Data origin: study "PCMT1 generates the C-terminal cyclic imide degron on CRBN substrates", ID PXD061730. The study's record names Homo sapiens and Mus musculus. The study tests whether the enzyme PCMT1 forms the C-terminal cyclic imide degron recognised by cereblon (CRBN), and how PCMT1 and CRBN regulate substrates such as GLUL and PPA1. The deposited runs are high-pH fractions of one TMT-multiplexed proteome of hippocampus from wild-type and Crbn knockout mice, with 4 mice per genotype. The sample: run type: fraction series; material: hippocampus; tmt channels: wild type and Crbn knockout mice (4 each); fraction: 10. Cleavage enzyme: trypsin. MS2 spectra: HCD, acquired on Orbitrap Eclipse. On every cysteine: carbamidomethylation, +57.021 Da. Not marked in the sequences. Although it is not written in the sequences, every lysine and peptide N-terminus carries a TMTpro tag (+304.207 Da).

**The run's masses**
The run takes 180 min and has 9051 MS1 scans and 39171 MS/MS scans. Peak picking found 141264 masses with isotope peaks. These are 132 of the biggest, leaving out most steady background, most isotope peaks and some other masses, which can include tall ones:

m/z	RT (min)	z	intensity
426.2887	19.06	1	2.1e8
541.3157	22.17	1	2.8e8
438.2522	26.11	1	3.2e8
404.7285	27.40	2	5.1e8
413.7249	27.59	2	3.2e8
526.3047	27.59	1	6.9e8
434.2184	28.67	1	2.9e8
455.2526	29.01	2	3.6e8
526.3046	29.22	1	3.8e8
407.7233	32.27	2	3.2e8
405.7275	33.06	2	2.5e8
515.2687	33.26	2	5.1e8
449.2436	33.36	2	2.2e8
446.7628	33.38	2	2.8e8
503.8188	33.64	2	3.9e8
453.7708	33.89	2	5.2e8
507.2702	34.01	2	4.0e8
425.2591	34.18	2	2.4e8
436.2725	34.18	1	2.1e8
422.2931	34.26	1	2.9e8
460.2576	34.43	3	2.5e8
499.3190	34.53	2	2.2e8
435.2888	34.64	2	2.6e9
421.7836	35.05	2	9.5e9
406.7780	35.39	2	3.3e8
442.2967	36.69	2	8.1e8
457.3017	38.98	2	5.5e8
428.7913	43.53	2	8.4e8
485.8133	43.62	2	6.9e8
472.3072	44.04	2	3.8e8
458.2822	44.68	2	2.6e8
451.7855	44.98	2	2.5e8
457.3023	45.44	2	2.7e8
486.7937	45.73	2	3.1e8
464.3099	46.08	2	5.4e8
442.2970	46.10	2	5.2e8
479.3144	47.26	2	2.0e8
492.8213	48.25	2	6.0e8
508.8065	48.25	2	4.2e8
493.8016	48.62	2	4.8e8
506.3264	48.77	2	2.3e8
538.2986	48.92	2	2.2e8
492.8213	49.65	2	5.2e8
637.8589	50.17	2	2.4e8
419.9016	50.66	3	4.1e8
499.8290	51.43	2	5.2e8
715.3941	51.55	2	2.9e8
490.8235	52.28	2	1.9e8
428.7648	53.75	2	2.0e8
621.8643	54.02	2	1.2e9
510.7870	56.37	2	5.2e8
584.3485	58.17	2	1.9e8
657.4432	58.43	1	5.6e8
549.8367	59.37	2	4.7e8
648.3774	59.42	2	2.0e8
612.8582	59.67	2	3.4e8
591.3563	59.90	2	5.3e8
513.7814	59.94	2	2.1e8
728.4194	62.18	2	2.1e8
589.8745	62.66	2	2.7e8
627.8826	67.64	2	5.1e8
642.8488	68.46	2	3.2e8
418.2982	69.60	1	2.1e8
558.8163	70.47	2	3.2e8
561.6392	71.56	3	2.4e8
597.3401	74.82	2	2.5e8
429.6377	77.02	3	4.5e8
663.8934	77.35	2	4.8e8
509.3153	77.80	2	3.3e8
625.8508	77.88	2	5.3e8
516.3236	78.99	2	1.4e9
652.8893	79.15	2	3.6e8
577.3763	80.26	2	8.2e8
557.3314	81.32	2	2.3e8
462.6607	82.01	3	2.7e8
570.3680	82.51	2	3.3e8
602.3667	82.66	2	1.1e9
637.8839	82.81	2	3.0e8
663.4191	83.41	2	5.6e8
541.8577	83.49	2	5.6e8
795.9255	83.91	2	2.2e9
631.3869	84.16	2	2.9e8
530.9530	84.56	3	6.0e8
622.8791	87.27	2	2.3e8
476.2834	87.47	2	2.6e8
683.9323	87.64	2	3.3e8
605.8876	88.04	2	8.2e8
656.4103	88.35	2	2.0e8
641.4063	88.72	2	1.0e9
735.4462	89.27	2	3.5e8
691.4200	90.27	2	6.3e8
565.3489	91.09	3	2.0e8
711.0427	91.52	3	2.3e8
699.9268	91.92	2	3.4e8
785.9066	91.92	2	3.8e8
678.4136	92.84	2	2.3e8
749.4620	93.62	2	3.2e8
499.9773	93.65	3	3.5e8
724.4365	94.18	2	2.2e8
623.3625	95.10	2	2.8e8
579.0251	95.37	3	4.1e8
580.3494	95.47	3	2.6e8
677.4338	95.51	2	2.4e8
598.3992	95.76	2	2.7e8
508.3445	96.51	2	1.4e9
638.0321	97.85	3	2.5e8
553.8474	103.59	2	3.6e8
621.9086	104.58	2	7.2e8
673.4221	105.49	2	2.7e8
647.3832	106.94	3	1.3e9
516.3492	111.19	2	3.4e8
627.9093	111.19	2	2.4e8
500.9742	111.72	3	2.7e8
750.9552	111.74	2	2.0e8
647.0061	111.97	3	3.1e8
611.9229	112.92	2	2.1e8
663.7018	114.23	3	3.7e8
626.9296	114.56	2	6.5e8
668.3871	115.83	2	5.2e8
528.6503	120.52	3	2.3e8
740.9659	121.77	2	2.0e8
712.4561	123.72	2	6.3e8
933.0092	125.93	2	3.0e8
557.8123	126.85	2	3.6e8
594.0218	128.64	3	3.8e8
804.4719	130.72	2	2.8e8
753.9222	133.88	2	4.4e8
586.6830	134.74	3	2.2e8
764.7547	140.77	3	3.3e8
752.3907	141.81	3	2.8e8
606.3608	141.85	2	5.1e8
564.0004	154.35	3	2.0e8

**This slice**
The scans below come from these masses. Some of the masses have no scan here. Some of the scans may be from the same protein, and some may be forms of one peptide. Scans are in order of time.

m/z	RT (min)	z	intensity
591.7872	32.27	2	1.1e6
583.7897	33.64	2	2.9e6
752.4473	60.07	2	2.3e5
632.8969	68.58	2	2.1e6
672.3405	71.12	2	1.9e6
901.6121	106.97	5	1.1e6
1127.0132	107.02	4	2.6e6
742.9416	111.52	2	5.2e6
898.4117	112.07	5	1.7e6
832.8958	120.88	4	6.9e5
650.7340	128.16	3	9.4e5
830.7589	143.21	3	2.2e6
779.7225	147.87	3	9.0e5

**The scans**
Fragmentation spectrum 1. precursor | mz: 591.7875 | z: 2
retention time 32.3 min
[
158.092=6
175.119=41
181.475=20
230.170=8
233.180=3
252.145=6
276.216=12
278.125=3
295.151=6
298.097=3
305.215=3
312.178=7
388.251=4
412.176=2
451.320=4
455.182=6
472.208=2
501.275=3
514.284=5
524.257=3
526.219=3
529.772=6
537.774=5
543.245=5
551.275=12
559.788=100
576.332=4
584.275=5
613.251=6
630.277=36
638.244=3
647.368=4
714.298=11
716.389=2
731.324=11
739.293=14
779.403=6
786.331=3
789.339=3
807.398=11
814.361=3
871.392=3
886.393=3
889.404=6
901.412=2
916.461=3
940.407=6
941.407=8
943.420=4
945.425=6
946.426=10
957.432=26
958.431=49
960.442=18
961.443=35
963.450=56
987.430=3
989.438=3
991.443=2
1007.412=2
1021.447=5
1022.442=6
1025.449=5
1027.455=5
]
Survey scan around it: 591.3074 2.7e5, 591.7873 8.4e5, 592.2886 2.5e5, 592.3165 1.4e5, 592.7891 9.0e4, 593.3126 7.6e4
Proposed peptide: M[Oxidation]TSACHR - confident, 99%
From: Mitochondrial import inner membrane translocase subunit Tim10 (Timm10, P62073)
Peak labels: [(175.119, "y1"), (312.178, "y2"), (472.208, "y3"), (543.245, "y4"), (630.277, "y5"), (731.324, "y6"), (871.392, "b5"), (158.092, "y1-NH3"), (295.151, "y2-NH3"), (455.182, "y3-NH3"), (526.219, "y4-NH3"), (613.251, "y5-NH3"), (714.298, "y6-NH3"), (576.332, "b3-CH4SO"), (647.368, "b4-CH4SO"), (807.398, "b5-CH4SO"), (559.788, "prec-CH4SO++"), (305.215, "intact tag")]

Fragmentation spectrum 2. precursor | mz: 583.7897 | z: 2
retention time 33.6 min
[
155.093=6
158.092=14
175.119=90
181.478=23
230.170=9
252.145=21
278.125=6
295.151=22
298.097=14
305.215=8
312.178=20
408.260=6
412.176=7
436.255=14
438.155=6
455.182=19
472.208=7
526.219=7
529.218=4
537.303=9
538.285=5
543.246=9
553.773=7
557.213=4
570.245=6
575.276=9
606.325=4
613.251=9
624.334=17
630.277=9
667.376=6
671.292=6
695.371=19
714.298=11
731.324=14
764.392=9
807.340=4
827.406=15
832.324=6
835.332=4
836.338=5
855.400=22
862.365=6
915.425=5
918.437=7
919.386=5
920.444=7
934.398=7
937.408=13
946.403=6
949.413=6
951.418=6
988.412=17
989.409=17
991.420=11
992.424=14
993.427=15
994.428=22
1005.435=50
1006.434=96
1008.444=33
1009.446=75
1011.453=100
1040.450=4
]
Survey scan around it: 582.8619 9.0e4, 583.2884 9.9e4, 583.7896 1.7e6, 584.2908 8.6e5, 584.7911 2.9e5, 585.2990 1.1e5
Against scan 1, this peptide measures about 16.00 Da lighter. Recurring here: that scan's y1, y2, y3, y4, y5 and y6. Moved by the same mass: scan 1's b5 to 855.400.
Proposed peptide: MTSACHR - confident, 99%
From: Mitochondrial import inner membrane translocase subunit Tim10 (Timm10, P62073)
Peak labels: [(175.119, "y1"), (312.178, "y2"), (472.208, "y3"), (543.246, "y4"), (630.277, "y5"), (731.324, "y6"), (436.255, "b1"), (537.303, "b2"), (624.334, "b3"), (695.371, "b4"), (855.400, "b5"), (158.092, "y1-NH3"), (295.151, "y2-NH3"), (455.182, "y3-NH3"), (526.219, "y4-NH3"), (613.251, "y5-NH3"), (714.298, "y6-NH3"), (606.325, "b3-H2O"), (408.260, "a1"), (667.376, "a4"), (827.406, "a5"), (575.276, "prec-NH3++"), (305.215, "intact tag")]

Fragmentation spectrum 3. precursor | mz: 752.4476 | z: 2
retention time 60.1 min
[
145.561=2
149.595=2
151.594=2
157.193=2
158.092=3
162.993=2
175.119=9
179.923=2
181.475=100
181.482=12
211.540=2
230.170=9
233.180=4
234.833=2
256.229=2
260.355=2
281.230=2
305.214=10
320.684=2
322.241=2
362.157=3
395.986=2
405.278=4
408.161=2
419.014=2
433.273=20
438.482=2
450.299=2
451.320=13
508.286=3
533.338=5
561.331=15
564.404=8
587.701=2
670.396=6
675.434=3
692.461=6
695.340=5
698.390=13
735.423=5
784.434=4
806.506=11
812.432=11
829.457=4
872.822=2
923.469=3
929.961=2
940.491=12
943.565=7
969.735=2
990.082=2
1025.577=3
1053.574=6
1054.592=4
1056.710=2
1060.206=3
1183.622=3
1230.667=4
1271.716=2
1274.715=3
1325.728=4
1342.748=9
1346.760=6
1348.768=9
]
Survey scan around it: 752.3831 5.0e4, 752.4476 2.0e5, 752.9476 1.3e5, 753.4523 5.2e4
Proposed peptide: QQHNQLK - confident, 99%
From: Rab GTPase-binding effector protein 1 (Rabep1, O35551)
Peak labels: [(451.320, "y1"), (564.404, "y2"), (692.461, "y3"), (806.506, "y4"), (943.565, "y5"), (433.273, "b1"), (561.331, "b2"), (698.390, "b3"), (812.432, "b4"), (940.491, "b5"), (1053.574, "b6"), (675.434, "y3-NH3"), (1054.592, "y6-NH3"), (923.469, "b5-NH3"), (405.278, "a1"), (533.338, "a2"), (670.396, "a3"), (784.434, "a4"), (1025.577, "a6"), (305.214, "intact tag")]

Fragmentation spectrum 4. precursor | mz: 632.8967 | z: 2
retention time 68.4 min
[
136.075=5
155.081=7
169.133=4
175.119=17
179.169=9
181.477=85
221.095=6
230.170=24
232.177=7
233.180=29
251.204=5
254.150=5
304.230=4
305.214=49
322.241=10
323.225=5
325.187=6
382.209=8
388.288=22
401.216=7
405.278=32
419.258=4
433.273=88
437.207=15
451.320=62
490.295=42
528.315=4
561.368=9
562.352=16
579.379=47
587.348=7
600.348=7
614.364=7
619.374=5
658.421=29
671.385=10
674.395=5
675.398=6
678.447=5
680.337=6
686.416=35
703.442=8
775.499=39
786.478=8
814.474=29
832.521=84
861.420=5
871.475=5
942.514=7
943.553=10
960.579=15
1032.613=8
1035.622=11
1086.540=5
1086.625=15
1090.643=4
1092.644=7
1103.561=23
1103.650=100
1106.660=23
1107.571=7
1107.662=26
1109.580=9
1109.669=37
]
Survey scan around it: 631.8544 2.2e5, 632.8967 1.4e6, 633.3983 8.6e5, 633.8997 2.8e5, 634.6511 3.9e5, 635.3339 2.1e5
Proposed peptide: no reliable match

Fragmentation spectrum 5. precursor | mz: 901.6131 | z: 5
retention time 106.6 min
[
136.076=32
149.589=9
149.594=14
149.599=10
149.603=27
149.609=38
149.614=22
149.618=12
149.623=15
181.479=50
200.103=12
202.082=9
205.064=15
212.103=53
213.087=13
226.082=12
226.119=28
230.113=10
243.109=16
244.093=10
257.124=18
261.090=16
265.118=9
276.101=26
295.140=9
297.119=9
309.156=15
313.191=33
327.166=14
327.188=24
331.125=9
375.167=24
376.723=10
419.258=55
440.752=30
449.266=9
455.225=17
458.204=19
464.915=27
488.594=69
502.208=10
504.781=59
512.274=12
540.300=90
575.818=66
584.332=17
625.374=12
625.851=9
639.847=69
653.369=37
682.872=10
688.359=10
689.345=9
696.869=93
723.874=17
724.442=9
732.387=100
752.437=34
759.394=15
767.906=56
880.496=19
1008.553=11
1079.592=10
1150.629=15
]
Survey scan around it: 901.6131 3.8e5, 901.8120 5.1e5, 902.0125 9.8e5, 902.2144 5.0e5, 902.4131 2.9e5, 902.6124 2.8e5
Proposed peptide: NPHVQQAAQNAAMGAAQGAM[Oxidation]NQPQTQYSATPNYTYSNEM - possible, 60% / NPHVQQAAQNAAM[Oxidation]GAAQGAMNQPQTQYSATPNYTYSNEM - unlikely, 30%
These differ only in where the modification sits.
From: Secretory carrier-associated membrane protein 5 (Scamp5, Q9JKD3)
Peak labels (first sequence): [(419.258, "b1"), (653.369, "b3"), (327.188, "b3++"), (752.437, "b4"), (376.723, "b4++"), (880.496, "b5"), (440.752, "b5++"), (1008.553, "b6"), (504.781, "b6++"), (1079.592, "b7"), (540.300, "b7++"), (1150.629, "b8"), (575.818, "b8++"), (639.847, "b9++"), (696.869, "b10++"), (732.387, "b11++"), (767.906, "b12++"), (261.090, "y2-H2O"), (688.359, "b10-NH3++"), (723.874, "b11-NH3++"), (759.394, "b12-NH3++"), (625.374, "a3"), (724.442, "a4"), (200.103, "QA internal"), (202.082, "SN internal"), (212.103, "PN internal"), (226.082, "NE-H2O internal"), (226.119, "QP internal"), (230.113, "QT internal"), (243.109, "QN internal"), (244.093, "NE internal"), (257.124, "QQ internal"), (265.118, "YT internal"), (276.101, "GAM[Oxidation] internal"), (309.156, "PQT-H2O internal"), (327.166, "PQT internal"), (331.125, "SNE internal"), (375.167, "PNY internal"), (455.225, "QPQT internal"), (136.076, "immonium Y")]

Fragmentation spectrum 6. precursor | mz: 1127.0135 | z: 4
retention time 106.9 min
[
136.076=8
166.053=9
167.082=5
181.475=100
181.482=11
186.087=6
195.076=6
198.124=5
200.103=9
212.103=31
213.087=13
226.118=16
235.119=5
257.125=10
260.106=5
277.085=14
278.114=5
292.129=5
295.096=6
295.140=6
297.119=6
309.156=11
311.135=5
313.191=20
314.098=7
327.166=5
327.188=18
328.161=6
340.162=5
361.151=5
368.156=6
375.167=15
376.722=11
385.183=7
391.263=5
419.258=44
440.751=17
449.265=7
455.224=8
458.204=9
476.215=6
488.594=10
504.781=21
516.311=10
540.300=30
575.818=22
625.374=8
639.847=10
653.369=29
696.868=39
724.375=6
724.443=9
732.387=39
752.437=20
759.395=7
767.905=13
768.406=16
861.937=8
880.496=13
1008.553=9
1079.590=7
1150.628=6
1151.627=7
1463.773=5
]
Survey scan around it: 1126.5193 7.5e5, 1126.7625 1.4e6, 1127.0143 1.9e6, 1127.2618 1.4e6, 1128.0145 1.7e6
Proposed peptide: NPHVQQAAQNAAMGAAQGAMNQPQTQYSATPNYTYSNEM[Oxidation] as its M+1 isotope - probable, 85%
From: Secretory carrier-associated membrane protein 5 (Scamp5, Q9JKD3)
Peak labels: [(166.053, "y1"), (295.096, "y2"), (419.258, "b1"), (516.311, "b2"), (653.369, "b3"), (327.188, "b3++"), (752.437, "b4"), (376.722, "b4++"), (880.496, "b5"), (440.751, "b5++"), (1008.553, "b6"), (504.781, "b6++"), (1079.590, "b7"), (540.300, "b7++"), (1150.628, "b8"), (575.818, "b8++"), (639.847, "b9++"), (696.868, "b10++"), (1463.773, "b11"), (732.387, "b11++"), (767.905, "b12++"), (861.937, "b14++"), (277.085, "y2-H2O"), (759.395, "b12-NH3++"), (391.263, "a1"), (625.374, "a3"), (724.443, "a4"), (186.087, "NA internal"), (198.124, "QP-CO internal"), (200.103, "QA internal"), (212.103, "PN internal"), (226.118, "QP internal"), (235.119, "PH internal"), (257.125, "QQ internal"), (260.106, "AMG internal"), (278.114, "NY internal"), (292.129, "QY internal"), (309.156, "PQT-H2O internal"), (327.166, "PQT internal"), (328.161, "QQA internal"), (340.162, "NQP internal"), (375.167, "PNY internal"), (385.183, "AAQN internal"), (455.224, "QPQT internal"), (476.215, "TPNY internal"), (136.076, "immonium Y"), (768.406, "b12++ isotope"), (1151.627, "b8 isotope")]

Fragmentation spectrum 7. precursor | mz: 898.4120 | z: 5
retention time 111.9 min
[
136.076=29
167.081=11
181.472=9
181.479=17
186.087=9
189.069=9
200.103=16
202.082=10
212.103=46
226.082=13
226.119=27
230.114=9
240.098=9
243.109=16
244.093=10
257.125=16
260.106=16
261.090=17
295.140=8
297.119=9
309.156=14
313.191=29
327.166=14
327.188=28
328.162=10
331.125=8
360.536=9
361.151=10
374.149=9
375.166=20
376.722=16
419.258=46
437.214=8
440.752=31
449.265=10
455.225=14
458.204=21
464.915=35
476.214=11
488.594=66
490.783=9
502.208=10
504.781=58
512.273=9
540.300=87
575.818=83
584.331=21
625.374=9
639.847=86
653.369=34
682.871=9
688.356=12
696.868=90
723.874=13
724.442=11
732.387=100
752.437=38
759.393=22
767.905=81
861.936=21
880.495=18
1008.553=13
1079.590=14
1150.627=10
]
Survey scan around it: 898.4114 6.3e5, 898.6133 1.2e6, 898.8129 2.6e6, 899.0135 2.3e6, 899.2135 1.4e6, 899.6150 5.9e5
Proposed peptide: NPHVQQAAQNAAMGAAQGAMNQPQTQYSATPNYTYSNEM - probable, 90%
From: Secretory carrier-associated membrane protein 5 (Scamp5, Q9JKD3)
Peak labels: [(419.258, "b1"), (653.369, "b3"), (327.188, "b3++"), (752.437, "b4"), (376.722, "b4++"), (880.495, "b5"), (440.752, "b5++"), (1008.553, "b6"), (504.781, "b6++"), (1079.590, "b7"), (540.300, "b7++"), (1150.627, "b8"), (575.818, "b8++"), (639.847, "b9++"), (696.868, "b10++"), (732.387, "b11++"), (767.905, "b12++"), (861.936, "b14++"), (261.090, "y2-H2O"), (688.356, "b10-NH3++"), (723.874, "b11-NH3++"), (759.393, "b12-NH3++"), (625.374, "a3"), (724.442, "a4"), (186.087, "NA internal"), (189.069, "MG internal"), (200.103, "QA internal"), (202.082, "SN internal"), (212.103, "PN internal"), (226.082, "NE-H2O internal"), (226.119, "QP internal"), (230.114, "QT internal"), (243.109, "QN internal"), (244.093, "NE internal"), (257.125, "QQ internal"), (260.106, "AMG internal"), (309.156, "PQT-H2O internal"), (327.166, "PQT internal"), (328.162, "QQA internal"), (331.125, "SNE internal"), (374.149, "MNQ internal"), (375.166, "PNY internal"), (455.225, "QPQT internal"), (476.214, "TPNY internal"), (136.076, "immonium Y")]

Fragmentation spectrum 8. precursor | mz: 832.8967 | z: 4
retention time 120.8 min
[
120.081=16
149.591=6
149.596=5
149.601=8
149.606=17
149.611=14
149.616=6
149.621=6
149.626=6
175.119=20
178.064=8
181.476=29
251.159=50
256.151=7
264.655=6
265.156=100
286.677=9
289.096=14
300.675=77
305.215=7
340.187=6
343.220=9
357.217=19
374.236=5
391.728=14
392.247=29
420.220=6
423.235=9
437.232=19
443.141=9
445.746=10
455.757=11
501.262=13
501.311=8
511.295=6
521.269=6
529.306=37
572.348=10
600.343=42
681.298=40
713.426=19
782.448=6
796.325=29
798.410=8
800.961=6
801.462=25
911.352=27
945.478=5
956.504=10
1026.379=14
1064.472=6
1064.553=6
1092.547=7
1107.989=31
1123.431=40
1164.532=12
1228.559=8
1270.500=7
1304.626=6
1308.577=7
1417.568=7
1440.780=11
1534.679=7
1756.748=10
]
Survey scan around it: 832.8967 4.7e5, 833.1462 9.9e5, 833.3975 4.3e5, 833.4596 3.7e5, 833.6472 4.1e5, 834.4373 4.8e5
Proposed peptide: SHALCQISAGSRPLEFFPDDDCTSSAR - confident, 99%
From: C-Jun-amino-terminal kinase-interacting protein 3 (Mapk8ip3, Q9ESN9)
Peak labels: [(175.119, "y1"), (420.220, "y4"), (521.269, "y5"), (681.298, "y6"), (796.325, "y7"), (911.352, "y8"), (1026.379, "y9"), (1123.431, "y10"), (1270.500, "y11"), (1417.568, "y12"), (1756.748, "y15"), (1064.472, "y19++"), (1107.989, "y20++"), (1164.532, "y21++"), (1228.559, "y22++"), (1308.577, "y23++"), (392.247, "b1"), (529.306, "b2"), (265.156, "b2++"), (600.343, "b3"), (300.675, "b3++"), (713.426, "b4"), (357.217, "b4++"), (437.232, "b5++"), (501.262, "b6++"), (956.504, "b15++"), (511.295, "b2-H2O"), (256.151, "b2-H2O++"), (501.311, "a2"), (572.348, "a3"), (289.096, "CQ internal"), (340.187, "PLE internal"), (443.141, "PDDD internal"), (120.081, "immonium F"), (305.215, "intact tag")]

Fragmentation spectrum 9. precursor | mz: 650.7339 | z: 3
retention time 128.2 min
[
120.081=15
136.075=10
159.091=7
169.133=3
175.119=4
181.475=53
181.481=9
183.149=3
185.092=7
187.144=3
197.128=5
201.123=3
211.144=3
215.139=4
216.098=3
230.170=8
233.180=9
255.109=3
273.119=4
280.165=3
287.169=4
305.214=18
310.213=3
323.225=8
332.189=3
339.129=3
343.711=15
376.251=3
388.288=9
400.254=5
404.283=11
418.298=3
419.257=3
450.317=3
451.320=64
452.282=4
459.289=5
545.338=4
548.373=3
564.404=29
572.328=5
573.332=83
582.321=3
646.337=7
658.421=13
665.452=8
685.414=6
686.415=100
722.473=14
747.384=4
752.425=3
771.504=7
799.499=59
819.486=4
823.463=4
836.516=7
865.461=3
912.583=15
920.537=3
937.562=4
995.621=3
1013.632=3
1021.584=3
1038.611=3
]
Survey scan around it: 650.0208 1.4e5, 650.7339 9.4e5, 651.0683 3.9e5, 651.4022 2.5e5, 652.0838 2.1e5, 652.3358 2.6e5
Proposed peptide: PGNLLLTTNGTLK - confident, 99%
From: Serine/threonine-protein kinase STK11 (Stk11, Q9WTK7)
Peak labels: [(451.320, "y1"), (564.404, "y2"), (665.452, "y3"), (722.473, "y4"), (836.516, "y5"), (937.562, "y6"), (1038.611, "y7"), (459.289, "b2"), (573.332, "b3"), (686.415, "b4"), (799.499, "b5"), (912.583, "b6"), (1013.632, "b7"), (819.486, "y5-NH3"), (920.537, "y6-NH3"), (1021.584, "y7-NH3"), (995.621, "b7-H2O"), (545.338, "a3"), (658.421, "a4"), (771.504, "a5"), (187.144, "LT-CO internal"), (197.128, "LT-H2O internal"), (215.139, "LT internal"), (216.098, "TN internal"), (255.109, "TNG-H2O internal"), (273.119, "TNG internal"), (305.214, "intact tag")]

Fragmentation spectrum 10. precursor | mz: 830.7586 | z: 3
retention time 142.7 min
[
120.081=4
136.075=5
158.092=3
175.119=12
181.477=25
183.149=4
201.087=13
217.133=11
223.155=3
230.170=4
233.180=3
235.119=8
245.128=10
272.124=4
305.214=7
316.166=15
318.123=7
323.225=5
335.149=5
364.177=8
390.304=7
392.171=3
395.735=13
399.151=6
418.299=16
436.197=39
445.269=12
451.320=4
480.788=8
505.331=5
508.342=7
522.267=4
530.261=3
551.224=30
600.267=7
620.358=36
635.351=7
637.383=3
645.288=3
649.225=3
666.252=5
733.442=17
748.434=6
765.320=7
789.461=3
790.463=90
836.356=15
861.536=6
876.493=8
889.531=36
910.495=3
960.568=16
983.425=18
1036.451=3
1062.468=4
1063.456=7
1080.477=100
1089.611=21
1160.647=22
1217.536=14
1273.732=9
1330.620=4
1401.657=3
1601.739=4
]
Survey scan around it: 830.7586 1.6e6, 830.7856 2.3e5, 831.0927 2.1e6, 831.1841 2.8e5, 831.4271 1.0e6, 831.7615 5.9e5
Proposed peptide: ISDLGVAEALHPFAVDDTCR - confident, 99%
From: Serine/threonine-protein kinase STK11 (Stk11, Q9WTK7)
Peak labels: [(175.119, "y1"), (335.149, "y2"), (436.197, "y3"), (551.224, "y4"), (666.252, "y5"), (765.320, "y6"), (836.356, "y7"), (983.425, "y8"), (1080.477, "y9"), (1217.536, "y10"), (1330.620, "y11"), (1401.657, "y12"), (1601.739, "y14"), (418.299, "b1"), (505.331, "b2"), (620.358, "b3"), (733.442, "b4"), (790.463, "b5"), (889.531, "b6"), (960.568, "b7"), (1089.611, "b8"), (1160.647, "b9"), (1273.732, "b10"), (158.092, "y1-NH3"), (318.123, "y2-NH3"), (649.225, "y5-NH3"), (1062.468, "y9-H2O"), (1063.456, "y9-NH3"), (600.267, "y10-H2O++"), (390.304, "a1"), (861.536, "a6"), (201.087, "AE internal"), (217.133, "PF-CO internal"), (235.119, "HP internal"), (245.128, "PF internal"), (272.124, "AEA internal"), (316.166, "PFA internal"), (530.261, "PFAVD internal"), (645.288, "PFAVDD internal"), (120.081, "immonium F"), (305.214, "intact tag")]

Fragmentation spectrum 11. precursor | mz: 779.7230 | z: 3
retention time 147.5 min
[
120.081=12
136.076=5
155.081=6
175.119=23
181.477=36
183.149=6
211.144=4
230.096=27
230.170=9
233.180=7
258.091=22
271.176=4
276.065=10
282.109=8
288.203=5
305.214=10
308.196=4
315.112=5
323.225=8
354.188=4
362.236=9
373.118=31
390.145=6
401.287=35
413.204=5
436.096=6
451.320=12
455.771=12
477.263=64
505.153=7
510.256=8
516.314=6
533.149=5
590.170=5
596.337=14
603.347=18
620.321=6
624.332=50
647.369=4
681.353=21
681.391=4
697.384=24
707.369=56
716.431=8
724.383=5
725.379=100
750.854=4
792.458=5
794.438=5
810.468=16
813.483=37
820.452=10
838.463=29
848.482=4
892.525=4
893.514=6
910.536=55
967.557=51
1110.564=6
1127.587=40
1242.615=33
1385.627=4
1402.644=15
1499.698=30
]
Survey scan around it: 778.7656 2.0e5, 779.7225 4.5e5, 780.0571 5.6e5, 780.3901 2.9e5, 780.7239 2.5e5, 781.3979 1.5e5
Proposed peptide: GDFTIPCDCGPPLSDLLR - confident, 99%
From: Serine/threonine-protein kinase STK11 (Stk11, Q9WTK7)
Peak labels: [(175.119, "y1"), (288.203, "y2"), (401.287, "y3"), (516.314, "y4"), (603.347, "y5"), (716.431, "y6"), (813.483, "y7"), (910.536, "y8"), (455.771, "y8++"), (967.557, "y9"), (1127.587, "y10"), (1242.615, "y11"), (1402.644, "y12"), (1499.698, "y13"), (362.236, "b1"), (477.263, "b2"), (624.332, "b3"), (725.379, "b4"), (838.463, "b5"), (271.176, "y2-NH3"), (892.525, "y8-H2O"), (893.514, "y8-NH3"), (1110.564, "y10-NH3"), (1385.627, "y12-NH3"), (707.369, "b4-H2O"), (820.452, "b5-H2O"), (596.337, "a3"), (697.384, "a4"), (810.468, "a5"), (155.081, "GP internal"), (183.149, "IP-CO internal"), (211.144, "IP internal"), (230.096, "PC-CO internal"), (258.091, "PC internal"), (276.065, "CD internal"), (308.196, "PPL internal"), (315.112, "CGP internal"), (373.118, "PCD internal"), (413.204, "PLSD internal"), (436.096, "CDC internal"), (510.256, "PPLSD internal"), (533.149, "PCDC internal"), (590.170, "PCDCG internal"), (120.081, "immonium F"), (305.214, "intact tag")]

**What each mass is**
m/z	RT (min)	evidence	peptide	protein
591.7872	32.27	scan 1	M[Oxidation]TSACHR	Timm10
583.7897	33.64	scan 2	MTSACHR	Timm10
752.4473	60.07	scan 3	QQHNQLK	Rabep1
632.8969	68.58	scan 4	no label	-
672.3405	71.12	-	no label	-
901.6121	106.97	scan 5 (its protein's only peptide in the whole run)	NPHVQQAAQNAAMGAAQGAM[Oxidation]NQPQTQYSATPNYTYSNEM (site uncertain)	Scamp5 (rests on one peptide)
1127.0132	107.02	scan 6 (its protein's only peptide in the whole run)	NPHVQQAAQNAAMGAAQGAMNQPQTQYSATPNYTYSNEM[Oxidation] as its M+1 isotope	Scamp5 (rests on one peptide)
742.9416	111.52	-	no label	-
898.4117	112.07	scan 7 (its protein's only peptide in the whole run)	NPHVQQAAQNAAMGAAQGAMNQPQTQYSATPNYTYSNEM	Scamp5 (rests on one peptide)
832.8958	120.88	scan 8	SHALCQISAGSRPLEFFPDDDCTSSAR	Mapk8ip3
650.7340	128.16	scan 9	PGNLLLTTNGTLK	Stk11
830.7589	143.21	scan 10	ISDLGVAEALHPFAVDDTCR	Stk11
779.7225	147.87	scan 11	GDFTIPCDCGPPLSDLLR	Stk11

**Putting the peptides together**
- Scans 9, 10 and 11: 3 peptides of Serine/threonine-protein kinase STK11 (Stk11, Q9WTK7). These scans cover residues 179-211 and 270-287 of its 436 residues.